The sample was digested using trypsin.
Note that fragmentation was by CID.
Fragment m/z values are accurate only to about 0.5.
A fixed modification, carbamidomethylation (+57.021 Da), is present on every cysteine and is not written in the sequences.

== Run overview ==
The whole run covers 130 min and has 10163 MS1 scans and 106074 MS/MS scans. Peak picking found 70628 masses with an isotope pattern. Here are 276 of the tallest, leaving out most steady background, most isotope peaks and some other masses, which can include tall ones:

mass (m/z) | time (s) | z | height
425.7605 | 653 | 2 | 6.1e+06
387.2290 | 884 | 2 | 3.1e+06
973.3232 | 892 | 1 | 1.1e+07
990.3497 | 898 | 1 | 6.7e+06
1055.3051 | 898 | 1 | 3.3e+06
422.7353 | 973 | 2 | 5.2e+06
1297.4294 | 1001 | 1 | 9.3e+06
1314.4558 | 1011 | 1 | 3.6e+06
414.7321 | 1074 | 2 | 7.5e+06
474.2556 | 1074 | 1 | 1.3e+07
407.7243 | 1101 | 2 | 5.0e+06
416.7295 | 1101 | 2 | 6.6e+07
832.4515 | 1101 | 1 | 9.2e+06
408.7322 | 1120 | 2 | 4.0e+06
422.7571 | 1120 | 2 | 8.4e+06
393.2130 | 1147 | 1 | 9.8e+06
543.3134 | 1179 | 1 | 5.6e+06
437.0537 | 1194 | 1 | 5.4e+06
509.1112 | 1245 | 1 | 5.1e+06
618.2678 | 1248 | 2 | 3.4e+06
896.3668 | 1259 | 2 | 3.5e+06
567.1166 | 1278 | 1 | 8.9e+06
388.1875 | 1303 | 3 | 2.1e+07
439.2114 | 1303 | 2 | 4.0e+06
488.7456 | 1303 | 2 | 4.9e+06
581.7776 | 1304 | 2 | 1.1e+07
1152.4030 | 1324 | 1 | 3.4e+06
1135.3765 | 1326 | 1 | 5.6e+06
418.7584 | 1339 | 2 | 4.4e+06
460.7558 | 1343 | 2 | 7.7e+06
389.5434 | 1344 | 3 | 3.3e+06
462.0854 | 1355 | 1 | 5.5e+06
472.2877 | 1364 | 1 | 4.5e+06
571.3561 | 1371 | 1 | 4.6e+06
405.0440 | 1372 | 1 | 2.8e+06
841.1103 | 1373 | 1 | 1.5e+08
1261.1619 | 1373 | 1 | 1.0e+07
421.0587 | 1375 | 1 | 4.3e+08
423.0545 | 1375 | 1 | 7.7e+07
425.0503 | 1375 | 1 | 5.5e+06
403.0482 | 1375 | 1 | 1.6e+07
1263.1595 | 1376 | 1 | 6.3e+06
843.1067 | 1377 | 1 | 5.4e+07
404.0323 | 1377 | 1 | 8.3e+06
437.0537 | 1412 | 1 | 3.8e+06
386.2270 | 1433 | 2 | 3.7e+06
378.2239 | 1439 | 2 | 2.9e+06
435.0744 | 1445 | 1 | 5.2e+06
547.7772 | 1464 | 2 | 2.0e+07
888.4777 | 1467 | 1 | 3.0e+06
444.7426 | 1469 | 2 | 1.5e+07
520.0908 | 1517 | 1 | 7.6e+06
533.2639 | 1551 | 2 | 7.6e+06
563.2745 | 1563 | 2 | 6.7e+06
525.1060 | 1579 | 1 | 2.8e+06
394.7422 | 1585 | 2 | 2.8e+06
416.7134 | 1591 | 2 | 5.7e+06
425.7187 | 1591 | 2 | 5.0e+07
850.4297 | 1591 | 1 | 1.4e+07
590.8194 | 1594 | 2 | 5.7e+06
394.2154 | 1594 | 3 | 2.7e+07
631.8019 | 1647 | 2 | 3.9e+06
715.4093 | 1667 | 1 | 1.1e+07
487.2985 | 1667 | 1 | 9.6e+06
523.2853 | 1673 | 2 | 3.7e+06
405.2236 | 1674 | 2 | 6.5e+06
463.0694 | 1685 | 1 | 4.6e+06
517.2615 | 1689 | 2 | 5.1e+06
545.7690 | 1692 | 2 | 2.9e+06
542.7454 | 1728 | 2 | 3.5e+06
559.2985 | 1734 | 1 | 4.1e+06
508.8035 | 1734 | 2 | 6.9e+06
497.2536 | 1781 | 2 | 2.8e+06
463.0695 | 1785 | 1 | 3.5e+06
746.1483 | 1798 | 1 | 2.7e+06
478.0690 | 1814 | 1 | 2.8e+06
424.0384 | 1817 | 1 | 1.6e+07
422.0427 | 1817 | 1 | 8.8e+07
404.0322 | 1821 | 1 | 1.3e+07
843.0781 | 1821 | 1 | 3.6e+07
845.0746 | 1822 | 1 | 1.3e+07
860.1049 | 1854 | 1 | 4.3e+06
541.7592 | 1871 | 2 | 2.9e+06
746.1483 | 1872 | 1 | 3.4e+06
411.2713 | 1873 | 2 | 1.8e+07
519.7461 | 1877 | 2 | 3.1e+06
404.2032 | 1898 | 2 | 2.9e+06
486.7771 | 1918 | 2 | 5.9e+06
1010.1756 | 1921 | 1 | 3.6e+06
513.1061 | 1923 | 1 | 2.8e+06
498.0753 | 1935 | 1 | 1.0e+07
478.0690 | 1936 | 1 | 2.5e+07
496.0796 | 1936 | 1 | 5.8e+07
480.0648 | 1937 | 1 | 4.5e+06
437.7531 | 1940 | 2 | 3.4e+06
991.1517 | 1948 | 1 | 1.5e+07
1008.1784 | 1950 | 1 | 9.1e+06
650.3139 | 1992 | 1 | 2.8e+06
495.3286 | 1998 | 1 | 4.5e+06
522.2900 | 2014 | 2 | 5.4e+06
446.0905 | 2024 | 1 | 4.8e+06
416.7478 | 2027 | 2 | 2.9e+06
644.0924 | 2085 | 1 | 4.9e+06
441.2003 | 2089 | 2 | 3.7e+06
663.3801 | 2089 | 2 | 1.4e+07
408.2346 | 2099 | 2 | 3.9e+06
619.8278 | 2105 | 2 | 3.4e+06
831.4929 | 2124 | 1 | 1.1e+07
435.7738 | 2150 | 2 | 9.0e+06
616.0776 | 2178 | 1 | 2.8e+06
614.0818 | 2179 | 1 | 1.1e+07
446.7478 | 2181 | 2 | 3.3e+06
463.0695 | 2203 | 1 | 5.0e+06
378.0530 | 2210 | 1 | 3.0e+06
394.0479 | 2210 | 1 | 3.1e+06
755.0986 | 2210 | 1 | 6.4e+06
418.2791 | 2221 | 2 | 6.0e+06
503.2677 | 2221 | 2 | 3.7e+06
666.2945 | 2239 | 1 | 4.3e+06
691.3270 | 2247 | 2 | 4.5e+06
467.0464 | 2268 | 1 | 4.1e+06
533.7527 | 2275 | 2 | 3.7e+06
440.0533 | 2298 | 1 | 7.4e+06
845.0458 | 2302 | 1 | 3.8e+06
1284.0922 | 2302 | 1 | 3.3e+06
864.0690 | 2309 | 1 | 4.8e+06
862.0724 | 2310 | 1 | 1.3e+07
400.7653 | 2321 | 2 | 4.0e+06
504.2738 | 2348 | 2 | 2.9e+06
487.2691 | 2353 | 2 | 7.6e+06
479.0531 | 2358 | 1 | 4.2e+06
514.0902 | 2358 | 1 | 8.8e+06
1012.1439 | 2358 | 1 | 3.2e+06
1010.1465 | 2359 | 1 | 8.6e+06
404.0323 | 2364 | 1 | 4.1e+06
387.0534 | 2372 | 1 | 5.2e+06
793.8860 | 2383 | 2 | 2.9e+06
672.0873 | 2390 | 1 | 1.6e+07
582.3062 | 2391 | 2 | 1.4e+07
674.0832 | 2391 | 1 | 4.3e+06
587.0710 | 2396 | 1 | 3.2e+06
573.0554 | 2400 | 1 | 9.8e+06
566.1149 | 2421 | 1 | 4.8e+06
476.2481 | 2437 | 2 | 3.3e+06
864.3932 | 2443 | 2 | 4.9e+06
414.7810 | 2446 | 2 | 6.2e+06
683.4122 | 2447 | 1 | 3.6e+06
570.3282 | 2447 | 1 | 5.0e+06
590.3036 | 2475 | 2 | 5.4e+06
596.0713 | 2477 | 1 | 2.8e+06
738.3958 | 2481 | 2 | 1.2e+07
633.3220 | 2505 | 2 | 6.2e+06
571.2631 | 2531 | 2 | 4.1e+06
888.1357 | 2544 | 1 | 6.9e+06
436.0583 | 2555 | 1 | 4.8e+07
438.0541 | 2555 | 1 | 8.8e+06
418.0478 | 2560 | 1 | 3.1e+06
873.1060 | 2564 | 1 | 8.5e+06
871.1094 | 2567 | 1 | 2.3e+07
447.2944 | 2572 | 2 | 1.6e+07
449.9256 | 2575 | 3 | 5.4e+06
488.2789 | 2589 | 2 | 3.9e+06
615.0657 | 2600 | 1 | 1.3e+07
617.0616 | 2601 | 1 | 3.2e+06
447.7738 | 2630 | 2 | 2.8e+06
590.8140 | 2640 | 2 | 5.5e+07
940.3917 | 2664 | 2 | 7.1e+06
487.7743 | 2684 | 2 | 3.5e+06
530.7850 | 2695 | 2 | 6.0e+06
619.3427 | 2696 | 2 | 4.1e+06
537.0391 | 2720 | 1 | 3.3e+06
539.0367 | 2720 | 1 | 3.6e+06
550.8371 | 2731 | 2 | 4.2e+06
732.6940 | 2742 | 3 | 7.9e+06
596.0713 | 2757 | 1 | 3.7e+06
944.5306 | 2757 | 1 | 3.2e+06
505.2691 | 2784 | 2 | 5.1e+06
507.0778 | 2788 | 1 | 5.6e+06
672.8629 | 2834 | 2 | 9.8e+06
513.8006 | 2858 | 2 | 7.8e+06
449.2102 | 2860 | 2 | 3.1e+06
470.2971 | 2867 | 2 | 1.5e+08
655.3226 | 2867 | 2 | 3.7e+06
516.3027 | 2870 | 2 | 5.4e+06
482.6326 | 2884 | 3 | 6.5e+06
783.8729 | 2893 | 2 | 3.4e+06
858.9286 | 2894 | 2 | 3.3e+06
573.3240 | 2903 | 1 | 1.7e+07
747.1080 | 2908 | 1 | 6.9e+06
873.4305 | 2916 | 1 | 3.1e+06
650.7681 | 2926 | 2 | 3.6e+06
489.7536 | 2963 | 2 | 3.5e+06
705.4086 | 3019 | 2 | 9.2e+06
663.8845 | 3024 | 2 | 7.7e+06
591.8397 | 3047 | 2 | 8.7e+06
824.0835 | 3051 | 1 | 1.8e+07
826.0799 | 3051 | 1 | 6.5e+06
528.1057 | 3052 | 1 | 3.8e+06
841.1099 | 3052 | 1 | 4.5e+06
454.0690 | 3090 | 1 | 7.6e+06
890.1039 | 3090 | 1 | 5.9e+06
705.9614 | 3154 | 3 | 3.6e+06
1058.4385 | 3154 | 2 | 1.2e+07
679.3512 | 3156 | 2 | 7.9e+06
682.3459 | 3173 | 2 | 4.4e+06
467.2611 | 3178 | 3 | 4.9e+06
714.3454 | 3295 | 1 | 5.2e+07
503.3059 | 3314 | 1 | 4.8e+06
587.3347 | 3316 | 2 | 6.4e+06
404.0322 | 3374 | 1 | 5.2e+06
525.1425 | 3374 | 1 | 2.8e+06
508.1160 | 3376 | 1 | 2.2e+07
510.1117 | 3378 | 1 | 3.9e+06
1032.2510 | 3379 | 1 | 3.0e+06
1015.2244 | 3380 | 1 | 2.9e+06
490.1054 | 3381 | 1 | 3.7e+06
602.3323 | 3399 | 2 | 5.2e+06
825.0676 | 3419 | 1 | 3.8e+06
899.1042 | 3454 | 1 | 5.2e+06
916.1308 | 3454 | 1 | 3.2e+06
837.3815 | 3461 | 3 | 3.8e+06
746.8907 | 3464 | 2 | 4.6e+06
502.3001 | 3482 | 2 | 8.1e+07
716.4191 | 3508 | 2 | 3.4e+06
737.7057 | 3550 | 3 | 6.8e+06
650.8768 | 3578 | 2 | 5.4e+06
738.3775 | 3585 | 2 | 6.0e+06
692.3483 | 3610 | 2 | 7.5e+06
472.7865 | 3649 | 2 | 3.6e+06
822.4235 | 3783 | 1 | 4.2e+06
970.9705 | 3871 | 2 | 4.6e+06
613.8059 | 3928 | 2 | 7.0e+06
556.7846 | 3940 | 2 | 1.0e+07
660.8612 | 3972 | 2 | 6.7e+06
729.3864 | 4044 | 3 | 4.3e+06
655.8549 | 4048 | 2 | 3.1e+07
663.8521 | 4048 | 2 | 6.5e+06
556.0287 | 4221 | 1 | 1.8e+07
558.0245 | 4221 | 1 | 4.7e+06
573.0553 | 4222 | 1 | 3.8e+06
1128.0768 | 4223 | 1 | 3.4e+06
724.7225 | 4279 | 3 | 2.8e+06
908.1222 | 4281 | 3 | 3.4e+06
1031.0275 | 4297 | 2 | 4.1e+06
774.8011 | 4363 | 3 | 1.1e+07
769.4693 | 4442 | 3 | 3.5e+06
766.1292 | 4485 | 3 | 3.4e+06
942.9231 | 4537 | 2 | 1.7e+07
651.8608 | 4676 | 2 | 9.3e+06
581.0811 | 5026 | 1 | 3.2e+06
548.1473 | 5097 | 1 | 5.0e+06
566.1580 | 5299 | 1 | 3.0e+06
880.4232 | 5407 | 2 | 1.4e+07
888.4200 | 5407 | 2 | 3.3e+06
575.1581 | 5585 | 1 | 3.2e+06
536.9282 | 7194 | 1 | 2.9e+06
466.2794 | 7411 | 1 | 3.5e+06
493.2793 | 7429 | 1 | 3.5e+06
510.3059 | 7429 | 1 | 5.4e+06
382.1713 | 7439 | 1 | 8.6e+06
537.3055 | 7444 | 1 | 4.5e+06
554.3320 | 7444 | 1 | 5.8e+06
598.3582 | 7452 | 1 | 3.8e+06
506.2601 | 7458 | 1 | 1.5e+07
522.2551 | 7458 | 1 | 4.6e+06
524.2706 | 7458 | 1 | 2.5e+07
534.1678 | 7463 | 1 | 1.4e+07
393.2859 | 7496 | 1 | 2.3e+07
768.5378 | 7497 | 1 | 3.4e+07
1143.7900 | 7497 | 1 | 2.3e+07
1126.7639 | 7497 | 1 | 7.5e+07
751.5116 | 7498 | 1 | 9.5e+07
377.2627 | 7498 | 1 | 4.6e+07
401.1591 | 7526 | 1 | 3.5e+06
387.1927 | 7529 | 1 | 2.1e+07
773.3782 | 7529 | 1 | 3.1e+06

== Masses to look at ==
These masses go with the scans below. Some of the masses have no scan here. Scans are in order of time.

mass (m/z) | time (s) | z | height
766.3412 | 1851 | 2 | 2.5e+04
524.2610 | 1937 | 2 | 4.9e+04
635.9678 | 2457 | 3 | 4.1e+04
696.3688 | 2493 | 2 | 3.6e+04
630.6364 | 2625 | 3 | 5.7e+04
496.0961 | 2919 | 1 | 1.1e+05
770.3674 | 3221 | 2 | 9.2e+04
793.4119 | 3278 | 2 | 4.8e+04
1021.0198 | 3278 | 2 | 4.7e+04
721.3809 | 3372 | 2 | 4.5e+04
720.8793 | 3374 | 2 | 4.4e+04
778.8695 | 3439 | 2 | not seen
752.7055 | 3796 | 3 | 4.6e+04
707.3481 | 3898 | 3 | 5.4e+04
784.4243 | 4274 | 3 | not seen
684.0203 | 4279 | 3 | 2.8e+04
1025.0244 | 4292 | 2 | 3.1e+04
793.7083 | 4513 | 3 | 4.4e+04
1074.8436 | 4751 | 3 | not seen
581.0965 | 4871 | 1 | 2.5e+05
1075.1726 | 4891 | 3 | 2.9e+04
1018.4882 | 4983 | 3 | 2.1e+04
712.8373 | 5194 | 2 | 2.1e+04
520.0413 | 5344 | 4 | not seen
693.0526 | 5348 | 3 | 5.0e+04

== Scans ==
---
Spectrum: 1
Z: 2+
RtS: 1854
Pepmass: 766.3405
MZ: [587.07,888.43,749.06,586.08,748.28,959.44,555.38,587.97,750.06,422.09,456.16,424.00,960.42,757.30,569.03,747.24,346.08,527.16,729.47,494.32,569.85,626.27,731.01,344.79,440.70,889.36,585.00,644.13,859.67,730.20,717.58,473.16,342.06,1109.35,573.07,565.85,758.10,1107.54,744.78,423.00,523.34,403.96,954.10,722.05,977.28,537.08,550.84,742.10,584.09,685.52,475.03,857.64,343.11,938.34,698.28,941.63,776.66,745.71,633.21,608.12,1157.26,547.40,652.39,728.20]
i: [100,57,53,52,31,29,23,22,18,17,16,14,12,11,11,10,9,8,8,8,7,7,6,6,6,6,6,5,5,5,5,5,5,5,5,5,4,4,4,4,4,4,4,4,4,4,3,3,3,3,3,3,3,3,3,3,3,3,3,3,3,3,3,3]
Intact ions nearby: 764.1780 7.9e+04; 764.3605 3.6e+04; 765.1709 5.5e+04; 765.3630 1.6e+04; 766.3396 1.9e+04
Hits:
* EGGDDVAPESAEVEK - weak
What each peak is: 456.16 = b5-H2O, 555.38 = b6-H2O, 573.07 = b6, 587.07 = y11++, 626.27 = b7-H2O, 757.30 = p-H2O++, 888.43 = y8, 889.36 = y8 M+1, 959.44 = y9, 960.42 = y9 M+1

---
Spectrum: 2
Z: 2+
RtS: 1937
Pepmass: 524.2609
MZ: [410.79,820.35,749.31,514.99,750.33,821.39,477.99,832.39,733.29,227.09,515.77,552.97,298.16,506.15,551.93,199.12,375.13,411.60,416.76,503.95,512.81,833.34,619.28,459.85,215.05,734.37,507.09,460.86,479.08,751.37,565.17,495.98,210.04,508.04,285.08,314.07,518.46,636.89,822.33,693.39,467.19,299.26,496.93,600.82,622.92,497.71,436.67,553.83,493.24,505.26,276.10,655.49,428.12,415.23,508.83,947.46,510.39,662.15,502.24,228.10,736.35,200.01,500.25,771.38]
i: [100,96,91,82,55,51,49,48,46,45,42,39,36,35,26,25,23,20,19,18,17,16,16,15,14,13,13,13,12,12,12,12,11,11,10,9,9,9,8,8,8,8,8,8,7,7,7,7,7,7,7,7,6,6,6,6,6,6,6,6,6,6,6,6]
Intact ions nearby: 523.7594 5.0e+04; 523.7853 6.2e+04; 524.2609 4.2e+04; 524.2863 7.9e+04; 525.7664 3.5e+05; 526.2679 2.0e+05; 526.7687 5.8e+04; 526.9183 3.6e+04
Hits:
* VDVNDDLTR as its M+1 isotope - very strong
What each peak is: 215.05 = b2, 276.10 = y2, 314.07 = b3, 416.76 = y7++, 428.12 = b4, 514.99 = p-H2O++, 619.28 = y5, 733.29 = y6, 734.37 = y6 M+1, 771.38 = b7, 832.39 = y7, 833.34 = y7 M+1, 947.46 = y8

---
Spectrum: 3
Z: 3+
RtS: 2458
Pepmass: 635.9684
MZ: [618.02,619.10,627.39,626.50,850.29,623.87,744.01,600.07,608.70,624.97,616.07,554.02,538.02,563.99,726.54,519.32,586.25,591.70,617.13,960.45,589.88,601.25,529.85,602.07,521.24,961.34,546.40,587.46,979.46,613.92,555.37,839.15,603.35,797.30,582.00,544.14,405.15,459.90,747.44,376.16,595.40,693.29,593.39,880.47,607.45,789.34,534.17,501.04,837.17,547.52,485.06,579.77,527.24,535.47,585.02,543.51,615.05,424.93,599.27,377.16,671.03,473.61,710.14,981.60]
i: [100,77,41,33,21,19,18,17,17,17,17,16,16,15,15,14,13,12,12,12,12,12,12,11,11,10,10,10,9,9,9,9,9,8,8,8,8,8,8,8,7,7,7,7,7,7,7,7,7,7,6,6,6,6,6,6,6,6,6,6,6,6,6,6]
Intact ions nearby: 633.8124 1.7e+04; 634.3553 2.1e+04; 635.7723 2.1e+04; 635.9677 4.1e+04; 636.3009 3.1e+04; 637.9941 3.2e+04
Hits:
* M[Oxidation]KEGQNEIYYITGESK - very strong
What each peak is: 405.15 = b3, 521.24 = y5, 546.40 = b9-H2O++, 555.37 = b9++, 693.29 = b11++, 744.01 = b12++, 797.30 = y7, 960.45 = y8

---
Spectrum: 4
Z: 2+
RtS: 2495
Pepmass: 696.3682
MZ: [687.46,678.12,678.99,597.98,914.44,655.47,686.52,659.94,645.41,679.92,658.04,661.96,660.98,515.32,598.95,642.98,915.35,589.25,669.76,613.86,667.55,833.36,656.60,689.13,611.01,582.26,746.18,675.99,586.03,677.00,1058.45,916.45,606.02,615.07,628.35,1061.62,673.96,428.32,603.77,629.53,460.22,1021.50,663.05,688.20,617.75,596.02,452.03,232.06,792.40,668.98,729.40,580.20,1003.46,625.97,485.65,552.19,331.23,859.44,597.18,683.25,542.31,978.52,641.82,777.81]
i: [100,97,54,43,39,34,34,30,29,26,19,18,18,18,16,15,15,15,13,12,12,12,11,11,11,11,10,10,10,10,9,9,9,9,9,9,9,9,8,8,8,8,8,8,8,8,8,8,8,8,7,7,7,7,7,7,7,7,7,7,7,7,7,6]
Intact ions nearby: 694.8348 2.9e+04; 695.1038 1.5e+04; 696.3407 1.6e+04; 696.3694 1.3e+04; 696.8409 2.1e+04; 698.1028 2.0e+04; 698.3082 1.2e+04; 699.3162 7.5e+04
Hits:
* LTSSNCTIAIVGR - very strong
What each peak is: 232.06 = y2, 331.23 = y3, 515.32 = y5, 589.25 = y11++, 628.35 = y6, 645.41 = b6-H2O, 687.46 = p-H2O++, 729.40 = y7, 746.18 = b7-H2O, 859.44 = b8-H2O, 1003.46 = y9, 1061.62 = b10

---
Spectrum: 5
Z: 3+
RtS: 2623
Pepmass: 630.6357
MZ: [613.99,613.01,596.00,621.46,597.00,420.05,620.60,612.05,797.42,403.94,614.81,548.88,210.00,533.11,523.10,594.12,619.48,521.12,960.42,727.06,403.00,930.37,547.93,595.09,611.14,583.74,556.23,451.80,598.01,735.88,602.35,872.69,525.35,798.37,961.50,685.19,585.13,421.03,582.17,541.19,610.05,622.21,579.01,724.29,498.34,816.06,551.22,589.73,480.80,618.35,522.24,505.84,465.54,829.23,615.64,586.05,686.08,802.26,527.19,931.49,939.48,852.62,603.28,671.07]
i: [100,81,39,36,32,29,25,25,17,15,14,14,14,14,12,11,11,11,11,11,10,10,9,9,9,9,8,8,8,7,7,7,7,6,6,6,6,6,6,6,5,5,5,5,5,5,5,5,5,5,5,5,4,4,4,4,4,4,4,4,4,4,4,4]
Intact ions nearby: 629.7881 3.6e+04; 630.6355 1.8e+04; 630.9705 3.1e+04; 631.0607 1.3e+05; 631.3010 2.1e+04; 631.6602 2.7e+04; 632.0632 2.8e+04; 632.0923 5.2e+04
Relative to scan 3, this peptide measures about 16.00 Da lighter. Recurring here: that scan's y5, y7 and y8. Shifted by that mass, divided by the ion's charge: that scan's b12++ to 735.88.
Hits:
* MKEGQNEIYYITGESK - strong
What each peak is: 420.05 = y4, 421.03 = y4 M+1, 480.80 = y8++, 521.12 = y5, 522.24 = y5 M+1, 556.23 = b5-H2O, 727.06 = b12-H2O++, 735.88 = b12++, 797.42 = y7, 798.37 = y7 M+1, 816.06 = y14++, 930.37 = b8, 931.49 = b8 M+1, 960.42 = y8, 961.50 = y8 M+1

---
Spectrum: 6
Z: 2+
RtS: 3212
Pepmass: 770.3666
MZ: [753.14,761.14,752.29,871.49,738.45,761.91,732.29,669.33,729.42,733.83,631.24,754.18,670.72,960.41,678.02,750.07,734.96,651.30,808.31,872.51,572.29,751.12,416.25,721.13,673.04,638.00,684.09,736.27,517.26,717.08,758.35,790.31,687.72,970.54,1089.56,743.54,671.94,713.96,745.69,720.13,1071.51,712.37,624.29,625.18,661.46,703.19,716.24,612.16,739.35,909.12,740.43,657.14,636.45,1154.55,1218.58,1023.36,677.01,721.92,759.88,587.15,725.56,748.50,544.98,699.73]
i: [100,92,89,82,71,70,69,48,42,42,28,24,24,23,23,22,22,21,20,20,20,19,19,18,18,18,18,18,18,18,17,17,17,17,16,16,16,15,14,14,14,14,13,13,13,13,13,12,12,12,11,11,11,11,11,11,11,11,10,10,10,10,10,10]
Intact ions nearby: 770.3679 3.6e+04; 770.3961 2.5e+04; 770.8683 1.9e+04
Hits:
* SDTFEDITNTQIR - very strong
What each peak is: 416.25 = y3, 517.26 = y4, 631.24 = y5, 669.33 = y11++, 732.29 = y6, 761.14 = p-H2O++, 790.31 = b7-H2O, 808.31 = b7, 960.41 = y8, 1023.36 = b9, 1071.51 = y9-H2O, 1089.56 = y9

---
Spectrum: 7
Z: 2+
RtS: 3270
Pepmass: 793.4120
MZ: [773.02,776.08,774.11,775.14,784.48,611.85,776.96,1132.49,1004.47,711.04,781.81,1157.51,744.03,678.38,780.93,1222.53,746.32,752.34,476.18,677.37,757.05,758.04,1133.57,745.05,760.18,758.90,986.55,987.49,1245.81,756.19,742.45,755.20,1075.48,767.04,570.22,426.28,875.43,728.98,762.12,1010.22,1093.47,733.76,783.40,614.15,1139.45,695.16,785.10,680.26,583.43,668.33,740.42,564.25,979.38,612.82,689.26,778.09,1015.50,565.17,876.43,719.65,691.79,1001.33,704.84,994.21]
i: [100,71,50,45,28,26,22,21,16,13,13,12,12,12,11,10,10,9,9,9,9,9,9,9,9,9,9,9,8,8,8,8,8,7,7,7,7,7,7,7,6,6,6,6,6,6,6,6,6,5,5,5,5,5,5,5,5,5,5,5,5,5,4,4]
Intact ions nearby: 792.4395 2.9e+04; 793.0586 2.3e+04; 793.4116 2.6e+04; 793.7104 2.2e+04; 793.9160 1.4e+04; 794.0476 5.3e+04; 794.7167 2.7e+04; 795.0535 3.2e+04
Hits:
* GLGLLGAEEGNVAETR - very strong
What each peak is: 426.28 = a5, 476.18 = y4, 564.25 = b7-H2O, 689.26 = y6, 746.32 = y7, 784.48 = p-H2O++, 875.43 = y8, 876.43 = y8 M+1, 1004.47 = y9, 1075.48 = y10, 1093.47 = b12-NH3, 1132.49 = y11, 1133.57 = y11 M+1

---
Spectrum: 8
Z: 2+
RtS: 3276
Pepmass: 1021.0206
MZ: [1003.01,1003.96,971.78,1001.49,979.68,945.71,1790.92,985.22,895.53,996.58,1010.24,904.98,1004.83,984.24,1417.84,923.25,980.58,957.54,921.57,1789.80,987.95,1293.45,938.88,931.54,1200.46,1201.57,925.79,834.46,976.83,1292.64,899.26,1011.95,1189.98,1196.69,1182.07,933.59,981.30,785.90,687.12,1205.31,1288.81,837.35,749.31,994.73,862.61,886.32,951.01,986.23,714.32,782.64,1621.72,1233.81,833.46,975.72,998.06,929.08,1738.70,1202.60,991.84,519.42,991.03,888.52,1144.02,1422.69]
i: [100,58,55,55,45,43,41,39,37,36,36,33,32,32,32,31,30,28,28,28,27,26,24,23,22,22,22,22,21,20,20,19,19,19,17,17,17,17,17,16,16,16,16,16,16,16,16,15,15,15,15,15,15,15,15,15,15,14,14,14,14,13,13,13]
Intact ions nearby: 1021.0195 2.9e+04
Hits:
* NHPSALEIYQNQLLESGK - strong
What each peak is: 749.31 = b7, 834.46 = a8, 862.61 = b8, 888.52 = y8, 895.53 = y16++, 1011.95 = p-H2O++, 1292.64 = y11, 1621.72 = b14, 1789.80 = y16

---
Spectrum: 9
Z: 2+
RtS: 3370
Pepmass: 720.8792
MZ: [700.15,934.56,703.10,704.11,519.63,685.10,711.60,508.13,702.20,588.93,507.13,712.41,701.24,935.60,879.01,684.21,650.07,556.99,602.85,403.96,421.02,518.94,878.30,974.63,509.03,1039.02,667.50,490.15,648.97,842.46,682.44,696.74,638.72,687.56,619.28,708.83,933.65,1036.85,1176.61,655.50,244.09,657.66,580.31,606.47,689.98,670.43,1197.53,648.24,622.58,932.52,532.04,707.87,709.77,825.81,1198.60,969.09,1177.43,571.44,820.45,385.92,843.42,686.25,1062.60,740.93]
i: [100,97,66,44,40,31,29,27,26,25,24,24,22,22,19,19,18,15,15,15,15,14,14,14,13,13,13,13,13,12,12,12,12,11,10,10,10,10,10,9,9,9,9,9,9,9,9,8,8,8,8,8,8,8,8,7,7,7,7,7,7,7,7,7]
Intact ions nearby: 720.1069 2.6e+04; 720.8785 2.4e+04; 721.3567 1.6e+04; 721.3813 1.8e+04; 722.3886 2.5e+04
Hits:
* TYNQPAFVYIPK - moderate
What each peak is: 244.09 = y2, 490.15 = b4-NH3, 507.13 = b4, 532.04 = y9++, 588.93 = y10++, 619.28 = y5, 670.43 = y11++, 820.45 = y7-NH3, 934.56 = y8, 935.60 = y8 M+1, 1062.60 = y9, 1176.61 = y10, 1177.43 = y10 M+1, 1197.53 = b10, 1198.60 = b10 M+1

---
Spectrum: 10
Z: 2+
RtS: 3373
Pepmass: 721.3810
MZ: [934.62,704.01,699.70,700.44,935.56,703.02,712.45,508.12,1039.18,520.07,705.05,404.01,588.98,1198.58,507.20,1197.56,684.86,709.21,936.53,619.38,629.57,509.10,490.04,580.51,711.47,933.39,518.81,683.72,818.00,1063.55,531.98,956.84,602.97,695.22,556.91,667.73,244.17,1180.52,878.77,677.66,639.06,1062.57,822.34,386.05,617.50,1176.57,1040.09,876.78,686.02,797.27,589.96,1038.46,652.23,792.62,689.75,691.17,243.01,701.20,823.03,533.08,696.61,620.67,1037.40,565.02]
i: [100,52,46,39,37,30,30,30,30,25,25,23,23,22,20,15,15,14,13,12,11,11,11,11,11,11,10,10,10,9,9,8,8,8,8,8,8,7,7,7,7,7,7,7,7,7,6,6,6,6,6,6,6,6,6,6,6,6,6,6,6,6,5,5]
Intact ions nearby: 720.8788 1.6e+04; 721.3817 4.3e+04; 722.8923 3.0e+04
Hits:
* TYNQPAFVYIPK as its M+1 isotope - very strong
What each peak is: 244.17 = y2, 490.04 = b4-NH3, 507.20 = b4, 531.98 = y9++, 588.98 = y10++, 619.38 = y5, 822.34 = b7, 934.62 = y8, 935.56 = y8 M+1, 1062.57 = y9, 1176.57 = y10, 1180.52 = b10-NH3, 1197.56 = b10

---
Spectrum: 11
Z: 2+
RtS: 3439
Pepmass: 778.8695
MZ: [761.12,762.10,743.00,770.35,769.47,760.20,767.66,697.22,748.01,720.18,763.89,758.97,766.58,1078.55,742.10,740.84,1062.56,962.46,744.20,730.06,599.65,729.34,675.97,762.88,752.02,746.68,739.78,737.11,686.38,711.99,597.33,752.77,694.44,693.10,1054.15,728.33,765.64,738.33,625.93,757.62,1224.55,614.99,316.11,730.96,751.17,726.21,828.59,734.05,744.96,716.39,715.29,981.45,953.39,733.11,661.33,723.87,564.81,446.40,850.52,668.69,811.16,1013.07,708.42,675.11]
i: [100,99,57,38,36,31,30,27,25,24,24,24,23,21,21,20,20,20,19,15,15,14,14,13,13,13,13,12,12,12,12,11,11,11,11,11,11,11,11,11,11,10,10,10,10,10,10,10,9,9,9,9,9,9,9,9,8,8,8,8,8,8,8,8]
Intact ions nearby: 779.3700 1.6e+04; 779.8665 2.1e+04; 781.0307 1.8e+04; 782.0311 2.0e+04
Hits:
* DEAYFSANAAALASR - strong
What each peak is: 316.11 = b3, 446.40 = y4, 770.35 = p-H2O++, 1078.55 = y11, 1224.55 = b12

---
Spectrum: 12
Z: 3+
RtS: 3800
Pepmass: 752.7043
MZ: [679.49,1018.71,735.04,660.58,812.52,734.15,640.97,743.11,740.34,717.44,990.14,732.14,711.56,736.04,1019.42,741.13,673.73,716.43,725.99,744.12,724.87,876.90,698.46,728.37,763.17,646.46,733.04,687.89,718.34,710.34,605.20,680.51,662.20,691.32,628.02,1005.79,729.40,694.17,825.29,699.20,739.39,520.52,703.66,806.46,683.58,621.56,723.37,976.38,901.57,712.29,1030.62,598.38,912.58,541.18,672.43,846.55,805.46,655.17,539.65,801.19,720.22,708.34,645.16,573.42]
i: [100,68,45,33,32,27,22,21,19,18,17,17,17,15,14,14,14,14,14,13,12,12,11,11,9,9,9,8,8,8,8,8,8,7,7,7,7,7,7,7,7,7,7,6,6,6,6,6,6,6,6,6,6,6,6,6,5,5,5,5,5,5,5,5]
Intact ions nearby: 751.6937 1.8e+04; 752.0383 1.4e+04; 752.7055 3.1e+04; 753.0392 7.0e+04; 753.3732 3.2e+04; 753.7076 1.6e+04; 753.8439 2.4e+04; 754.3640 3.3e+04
Hits:
* GYGPEEVEDLHEGASLVEVVK - strong
What each peak is: 573.42 = y5, 640.97 = y12++, 660.58 = y18+++, 679.49 = y19+++, 698.46 = y13++, 732.14 = b7, 733.04 = b7 M+1, 763.17 = y14++, 812.52 = y15++, 876.90 = y16++, 901.57 = y9, 976.38 = b9, 990.14 = y18++, 1018.71 = y19++, 1030.62 = y10

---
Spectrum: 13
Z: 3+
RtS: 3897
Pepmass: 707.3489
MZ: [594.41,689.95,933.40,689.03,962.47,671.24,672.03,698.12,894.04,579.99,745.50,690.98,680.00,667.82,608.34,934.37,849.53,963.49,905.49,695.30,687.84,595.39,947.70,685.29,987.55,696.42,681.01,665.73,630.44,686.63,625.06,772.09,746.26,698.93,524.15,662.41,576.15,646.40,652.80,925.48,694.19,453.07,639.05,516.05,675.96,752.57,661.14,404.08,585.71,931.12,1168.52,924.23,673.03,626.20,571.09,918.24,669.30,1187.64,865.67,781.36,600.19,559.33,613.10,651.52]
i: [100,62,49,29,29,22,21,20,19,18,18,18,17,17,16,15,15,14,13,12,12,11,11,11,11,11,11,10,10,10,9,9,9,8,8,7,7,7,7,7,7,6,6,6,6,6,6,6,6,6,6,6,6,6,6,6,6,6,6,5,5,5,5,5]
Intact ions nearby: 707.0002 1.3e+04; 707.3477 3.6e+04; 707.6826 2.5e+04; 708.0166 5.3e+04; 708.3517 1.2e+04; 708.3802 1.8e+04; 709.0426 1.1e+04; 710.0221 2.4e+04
Hits:
* ILFHDCFPQGCDASVLLK - very strong
What each peak is: 559.33 = y5, 579.99 = b9++, 594.41 = y11++, 608.34 = b10++ or b5-H2O, 630.44 = y6, 667.82 = y12++, 745.50 = y7, 781.36 = b13++, 905.49 = y8, 931.12 = b16++, 933.40 = b7, 934.37 = b7 M+1, 947.70 = y16++, 962.47 = y9, 963.49 = y9 M+1, 987.55 = b17++, 1187.64 = y11

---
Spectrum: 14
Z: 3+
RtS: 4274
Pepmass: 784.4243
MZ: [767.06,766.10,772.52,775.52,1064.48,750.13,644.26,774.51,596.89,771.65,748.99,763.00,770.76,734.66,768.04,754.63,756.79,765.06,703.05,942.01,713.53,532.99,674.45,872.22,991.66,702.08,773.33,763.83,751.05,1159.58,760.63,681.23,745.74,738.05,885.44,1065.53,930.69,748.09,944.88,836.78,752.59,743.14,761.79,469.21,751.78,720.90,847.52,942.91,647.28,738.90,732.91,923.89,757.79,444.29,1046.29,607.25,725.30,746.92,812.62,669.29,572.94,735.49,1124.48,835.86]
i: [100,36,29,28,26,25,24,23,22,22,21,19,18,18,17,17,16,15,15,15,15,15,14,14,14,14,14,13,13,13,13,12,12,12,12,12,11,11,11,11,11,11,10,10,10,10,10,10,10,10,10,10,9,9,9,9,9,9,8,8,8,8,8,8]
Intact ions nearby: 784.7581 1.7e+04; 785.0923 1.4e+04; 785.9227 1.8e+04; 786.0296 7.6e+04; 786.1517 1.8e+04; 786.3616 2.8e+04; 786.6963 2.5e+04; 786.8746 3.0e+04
Hits:
* GALGAVLVYDVTKPTTFENISR - strong
What each peak is: 469.21 = b6, 647.28 = y11++, 754.63 = y13++, 835.86 = y14++, 885.44 = y15++, 942.01 = y16++, 991.66 = y17++, 1064.48 = y9, 1065.53 = y9 M+1, 1159.58 = b12

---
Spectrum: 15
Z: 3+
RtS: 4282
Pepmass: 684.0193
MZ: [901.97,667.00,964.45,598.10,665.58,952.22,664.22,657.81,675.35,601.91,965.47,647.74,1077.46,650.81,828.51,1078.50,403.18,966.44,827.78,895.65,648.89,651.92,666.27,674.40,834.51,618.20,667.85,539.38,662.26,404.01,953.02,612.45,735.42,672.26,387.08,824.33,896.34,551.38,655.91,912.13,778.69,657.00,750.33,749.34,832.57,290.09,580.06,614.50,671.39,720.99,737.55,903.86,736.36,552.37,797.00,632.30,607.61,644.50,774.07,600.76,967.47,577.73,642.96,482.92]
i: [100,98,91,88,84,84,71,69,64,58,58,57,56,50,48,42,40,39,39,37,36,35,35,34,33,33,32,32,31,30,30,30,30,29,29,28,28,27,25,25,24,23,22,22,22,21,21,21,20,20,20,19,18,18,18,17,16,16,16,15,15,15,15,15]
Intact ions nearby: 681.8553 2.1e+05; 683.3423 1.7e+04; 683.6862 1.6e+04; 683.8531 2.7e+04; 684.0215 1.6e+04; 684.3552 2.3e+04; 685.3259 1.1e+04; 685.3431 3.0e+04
Hits:
* ASNLADNQGLGCIALQYIK as its M+1 isotope - strong
What each peak is: 551.38 = y4, 618.20 = y11++, 657.81 = b13++, 664.22 = y5, 735.42 = y6, 736.36 = y6 M+1, 750.33 = b15++, 797.00 = y14++, 832.57 = y15++, 895.65 = b17++, 952.22 = b18++

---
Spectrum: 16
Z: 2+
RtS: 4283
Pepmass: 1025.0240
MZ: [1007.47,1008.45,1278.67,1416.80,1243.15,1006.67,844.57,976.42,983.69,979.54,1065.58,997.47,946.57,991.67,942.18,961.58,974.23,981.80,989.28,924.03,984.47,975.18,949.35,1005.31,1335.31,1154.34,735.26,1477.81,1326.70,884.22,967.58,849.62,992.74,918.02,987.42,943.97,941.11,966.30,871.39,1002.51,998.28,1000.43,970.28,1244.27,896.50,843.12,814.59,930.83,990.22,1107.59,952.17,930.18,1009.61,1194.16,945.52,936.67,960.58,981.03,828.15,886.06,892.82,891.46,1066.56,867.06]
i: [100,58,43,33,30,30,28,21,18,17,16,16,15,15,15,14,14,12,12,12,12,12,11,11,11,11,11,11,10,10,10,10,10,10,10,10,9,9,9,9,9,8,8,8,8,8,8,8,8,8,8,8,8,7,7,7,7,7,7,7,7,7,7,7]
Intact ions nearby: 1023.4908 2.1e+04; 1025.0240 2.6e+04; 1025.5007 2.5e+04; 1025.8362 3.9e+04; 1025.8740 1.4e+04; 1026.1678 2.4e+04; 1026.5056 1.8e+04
Hits:
* ASNLADNQGLGCIALQYIK - strong
What each peak is: 735.26 = y6, 814.59 = b8, 871.39 = b9, 1065.58 = y9, 1066.56 = y9 M+1, 1477.81 = y13

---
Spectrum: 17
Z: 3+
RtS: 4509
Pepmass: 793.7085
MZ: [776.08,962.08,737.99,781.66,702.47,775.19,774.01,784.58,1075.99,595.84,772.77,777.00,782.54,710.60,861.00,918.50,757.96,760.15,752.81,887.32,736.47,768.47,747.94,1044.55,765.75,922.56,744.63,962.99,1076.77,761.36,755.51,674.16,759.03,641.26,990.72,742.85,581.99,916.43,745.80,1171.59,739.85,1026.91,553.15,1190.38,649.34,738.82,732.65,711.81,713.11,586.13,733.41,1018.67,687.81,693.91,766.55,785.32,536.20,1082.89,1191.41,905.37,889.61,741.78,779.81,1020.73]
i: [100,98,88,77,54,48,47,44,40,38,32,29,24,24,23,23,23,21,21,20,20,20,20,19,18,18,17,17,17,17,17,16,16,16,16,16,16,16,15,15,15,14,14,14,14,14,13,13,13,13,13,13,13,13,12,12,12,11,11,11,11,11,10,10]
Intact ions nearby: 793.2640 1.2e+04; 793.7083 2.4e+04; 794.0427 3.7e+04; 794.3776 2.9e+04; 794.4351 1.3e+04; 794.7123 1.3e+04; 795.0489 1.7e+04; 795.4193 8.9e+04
Hits:
* EVDISDFVAGRPEDEALDVM[Oxidation]R - very strong
What each peak is: 536.20 = y4, 641.26 = b6-H2O, 649.34 = y5, 674.16 = y11++, 702.47 = y12++, 737.99 = y13++, 861.00 = y15++, 905.37 = b8, 918.50 = y16++, 922.56 = b17++, 962.08 = y17++, 1018.67 = y18++, 1075.99 = y19++

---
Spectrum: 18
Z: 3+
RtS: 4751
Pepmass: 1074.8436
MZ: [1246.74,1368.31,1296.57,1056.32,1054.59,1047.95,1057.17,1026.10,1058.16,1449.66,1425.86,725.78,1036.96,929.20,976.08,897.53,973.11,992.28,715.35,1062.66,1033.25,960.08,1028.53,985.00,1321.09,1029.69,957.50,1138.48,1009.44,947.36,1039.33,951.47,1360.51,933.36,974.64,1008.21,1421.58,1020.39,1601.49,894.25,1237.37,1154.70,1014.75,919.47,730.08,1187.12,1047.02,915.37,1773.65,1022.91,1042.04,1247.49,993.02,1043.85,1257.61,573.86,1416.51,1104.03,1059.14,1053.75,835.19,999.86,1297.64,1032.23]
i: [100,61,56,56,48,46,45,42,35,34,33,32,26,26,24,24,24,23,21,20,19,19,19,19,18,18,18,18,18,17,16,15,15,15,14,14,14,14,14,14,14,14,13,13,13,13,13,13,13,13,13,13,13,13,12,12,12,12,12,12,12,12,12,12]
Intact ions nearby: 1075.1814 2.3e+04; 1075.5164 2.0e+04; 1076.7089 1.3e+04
Hits:
* GTLTDGSVFDSSYDRGDPFEFTLGNGQVIK - strong
What each peak is: 715.35 = y7, 725.78 = y13++, 947.36 = y17++, 1009.44 = b19++, 1028.53 = y18++, 1138.48 = b21-H2O++, 1246.74 = y22++, 1296.57 = y23++, 1368.31 = y25++, 1425.86 = y26++, 1449.66 = y13, 1601.49 = b15, 1773.65 = b17

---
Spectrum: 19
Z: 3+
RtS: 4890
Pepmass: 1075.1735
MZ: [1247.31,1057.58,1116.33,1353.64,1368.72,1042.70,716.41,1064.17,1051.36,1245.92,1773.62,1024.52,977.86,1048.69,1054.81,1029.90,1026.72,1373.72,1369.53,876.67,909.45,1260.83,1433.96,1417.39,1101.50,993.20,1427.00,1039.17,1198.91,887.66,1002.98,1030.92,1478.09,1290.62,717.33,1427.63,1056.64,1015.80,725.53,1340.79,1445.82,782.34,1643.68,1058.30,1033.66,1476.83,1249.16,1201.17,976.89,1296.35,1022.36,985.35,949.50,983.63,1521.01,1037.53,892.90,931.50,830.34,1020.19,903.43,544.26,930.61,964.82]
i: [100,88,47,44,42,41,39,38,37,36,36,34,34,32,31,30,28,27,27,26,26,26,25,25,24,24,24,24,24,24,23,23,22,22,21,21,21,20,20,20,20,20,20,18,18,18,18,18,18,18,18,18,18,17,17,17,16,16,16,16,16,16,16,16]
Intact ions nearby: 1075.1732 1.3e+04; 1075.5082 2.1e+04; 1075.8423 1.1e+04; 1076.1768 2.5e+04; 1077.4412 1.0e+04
Hits:
* GTLTDGSVFDSSYDRGDPFEFTLGN[Deamidated]GQVIK - strong
What each peak is: 544.26 = y5, 716.41 = y7, 717.33 = y7 M+1, 830.34 = b16++, 887.66 = b17++, 930.61 = y9, 1020.19 = y18-H2O++, 1116.33 = y20++, 1247.31 = y22++, 1340.79 = b25++, 1353.64 = y12, 1368.72 = y25++, 1427.63 = b14-H2O, 1476.83 = y27++, 1773.62 = b17

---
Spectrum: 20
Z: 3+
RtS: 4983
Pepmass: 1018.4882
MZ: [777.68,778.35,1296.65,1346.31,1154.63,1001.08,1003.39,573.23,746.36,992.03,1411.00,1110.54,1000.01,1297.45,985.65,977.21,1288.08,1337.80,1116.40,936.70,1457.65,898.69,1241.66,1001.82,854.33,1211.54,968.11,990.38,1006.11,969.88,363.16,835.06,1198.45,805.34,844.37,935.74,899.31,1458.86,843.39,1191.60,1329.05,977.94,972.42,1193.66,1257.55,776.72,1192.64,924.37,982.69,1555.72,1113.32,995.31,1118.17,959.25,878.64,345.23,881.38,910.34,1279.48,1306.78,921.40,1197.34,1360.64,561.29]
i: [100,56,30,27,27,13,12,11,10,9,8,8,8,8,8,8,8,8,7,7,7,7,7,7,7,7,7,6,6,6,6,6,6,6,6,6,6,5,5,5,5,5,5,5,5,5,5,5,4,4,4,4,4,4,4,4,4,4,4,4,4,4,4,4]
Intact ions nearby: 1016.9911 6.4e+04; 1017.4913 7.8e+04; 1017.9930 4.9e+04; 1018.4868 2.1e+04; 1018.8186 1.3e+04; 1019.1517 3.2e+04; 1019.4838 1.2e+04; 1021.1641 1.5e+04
Hits:
* VFVGGISYGTDDQSLADAFSNYGQVVESK - strong
What each peak is: 363.16 = y3, 561.29 = y5, 573.23 = b6, 746.36 = y7, 972.42 = b19++, 1110.54 = y10, 1154.63 = b22++, 1211.54 = b12, 1257.55 = y11, 1296.65 = b25++, 1346.31 = b26++, 1411.00 = b27++

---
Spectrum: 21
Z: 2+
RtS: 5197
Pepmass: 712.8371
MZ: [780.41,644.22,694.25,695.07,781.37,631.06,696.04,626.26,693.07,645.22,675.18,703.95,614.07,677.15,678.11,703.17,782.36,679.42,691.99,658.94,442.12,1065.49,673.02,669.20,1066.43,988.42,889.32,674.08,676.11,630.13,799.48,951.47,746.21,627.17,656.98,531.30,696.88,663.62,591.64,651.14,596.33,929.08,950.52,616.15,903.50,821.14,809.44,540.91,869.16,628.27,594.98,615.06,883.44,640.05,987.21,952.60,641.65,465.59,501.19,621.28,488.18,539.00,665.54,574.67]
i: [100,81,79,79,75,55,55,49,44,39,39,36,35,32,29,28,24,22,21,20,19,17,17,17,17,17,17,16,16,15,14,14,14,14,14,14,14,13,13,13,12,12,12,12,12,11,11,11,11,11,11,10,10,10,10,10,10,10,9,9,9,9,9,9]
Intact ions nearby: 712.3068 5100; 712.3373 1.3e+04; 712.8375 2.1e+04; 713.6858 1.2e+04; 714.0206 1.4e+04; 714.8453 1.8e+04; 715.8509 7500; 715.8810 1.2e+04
Hits:
* DGWDGLPFVFDR as its M+1 isotope - very strong
What each peak is: 531.30 = b5, 626.26 = y10++ or b6-H2O, 644.22 = b6, 645.22 = b6 M+1, 703.17 = p-H2O++, 780.41 = y6, 950.52 = y8, 1065.49 = y9

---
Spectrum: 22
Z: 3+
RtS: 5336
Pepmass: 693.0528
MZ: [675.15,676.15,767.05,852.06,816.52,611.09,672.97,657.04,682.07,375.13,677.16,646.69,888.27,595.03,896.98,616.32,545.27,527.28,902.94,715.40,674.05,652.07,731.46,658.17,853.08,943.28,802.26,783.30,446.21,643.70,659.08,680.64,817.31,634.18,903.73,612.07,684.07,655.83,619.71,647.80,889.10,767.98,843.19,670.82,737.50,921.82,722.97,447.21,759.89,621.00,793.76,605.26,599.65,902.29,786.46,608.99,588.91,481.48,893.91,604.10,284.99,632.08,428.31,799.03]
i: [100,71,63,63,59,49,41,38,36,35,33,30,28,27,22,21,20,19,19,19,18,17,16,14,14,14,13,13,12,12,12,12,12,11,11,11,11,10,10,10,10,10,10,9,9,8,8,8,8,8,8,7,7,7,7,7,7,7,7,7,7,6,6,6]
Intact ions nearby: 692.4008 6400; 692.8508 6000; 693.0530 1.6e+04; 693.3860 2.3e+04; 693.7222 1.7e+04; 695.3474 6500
Hits:
* FHPLDPLSAAEIAVAVATVR - strong
What each peak is: 284.99 = b2, 375.13 = y3, 428.31 = y4-H2O, 446.21 = y4, 527.28 = y5-H2O, 545.27 = y5, 616.32 = y6, 646.69 = b12++, 672.97 = b13-H2O++, 682.07 = b13++, 715.40 = y7, 731.46 = b14++, 767.05 = b15++, 786.46 = y8, 816.52 = b16++, 852.06 = b17++, 896.98 = y18++, 902.94 = b18++

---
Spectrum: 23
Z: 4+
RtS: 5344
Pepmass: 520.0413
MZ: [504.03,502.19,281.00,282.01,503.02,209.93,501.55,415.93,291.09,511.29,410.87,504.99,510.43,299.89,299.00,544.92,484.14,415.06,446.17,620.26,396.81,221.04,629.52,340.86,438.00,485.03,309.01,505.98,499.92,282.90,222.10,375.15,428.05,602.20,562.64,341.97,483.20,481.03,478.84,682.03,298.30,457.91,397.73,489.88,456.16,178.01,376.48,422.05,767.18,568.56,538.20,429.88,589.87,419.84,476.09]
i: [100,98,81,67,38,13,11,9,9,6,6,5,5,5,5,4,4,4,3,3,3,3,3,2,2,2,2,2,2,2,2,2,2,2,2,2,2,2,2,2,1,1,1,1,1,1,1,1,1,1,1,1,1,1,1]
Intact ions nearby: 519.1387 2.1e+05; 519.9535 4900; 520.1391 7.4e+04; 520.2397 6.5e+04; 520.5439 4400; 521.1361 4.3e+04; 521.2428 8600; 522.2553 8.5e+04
Hits:
* FHPLDPLSAAEIAVAVATVR - strong
What each peak is: 410.87 = b7++, 446.17 = y4, 629.52 = y13++

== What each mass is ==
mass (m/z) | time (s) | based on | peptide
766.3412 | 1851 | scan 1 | EGGDDVAPESAEVEK (only a guess)
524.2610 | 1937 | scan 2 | VDVNDDLTR as its M+1 isotope
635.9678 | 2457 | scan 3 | M[Oxidation]KEGQNEIYYITGESK
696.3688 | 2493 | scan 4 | LTSSNCTIAIVGR
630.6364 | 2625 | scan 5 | MKEGQNEIYYITGESK
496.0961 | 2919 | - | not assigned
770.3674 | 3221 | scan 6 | SDTFEDITNTQIR
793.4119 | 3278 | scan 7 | GLGLLGAEEGNVAETR
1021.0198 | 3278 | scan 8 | NHPSALEIYQNQLLESGK
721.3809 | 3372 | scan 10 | TYNQPAFVYIPK as its M+1 isotope
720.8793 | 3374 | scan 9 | TYNQPAFVYIPK (uncertain)
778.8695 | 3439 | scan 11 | DEAYFSANAAALASR
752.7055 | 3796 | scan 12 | GYGPEEVEDLHEGASLVEVVK
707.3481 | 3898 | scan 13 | ILFHDCFPQGCDASVLLK
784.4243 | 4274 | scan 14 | GALGAVLVYDVTKPTTFENISR
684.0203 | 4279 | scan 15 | ASNLADNQGLGCIALQYIK as its M+1 isotope
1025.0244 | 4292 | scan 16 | ASNLADNQGLGCIALQYIK
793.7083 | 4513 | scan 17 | EVDISDFVAGRPEDEALDVM[Oxidation]R
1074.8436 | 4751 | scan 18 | GTLTDGSVFDSSYDRGDPFEFTLGNGQVIK
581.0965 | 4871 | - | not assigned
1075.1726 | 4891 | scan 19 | GTLTDGSVFDSSYDRGDPFEFTLGN[Deamidated]GQVIK
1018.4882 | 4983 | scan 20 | VFVGGISYGTDDQSLADAFSNYGQVVESK
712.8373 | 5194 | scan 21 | DGWDGLPFVFDR as its M+1 isotope
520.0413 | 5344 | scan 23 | FHPLDPLSAAEIAVAVATVR
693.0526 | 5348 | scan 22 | FHPLDPLSAAEIAVAVATVR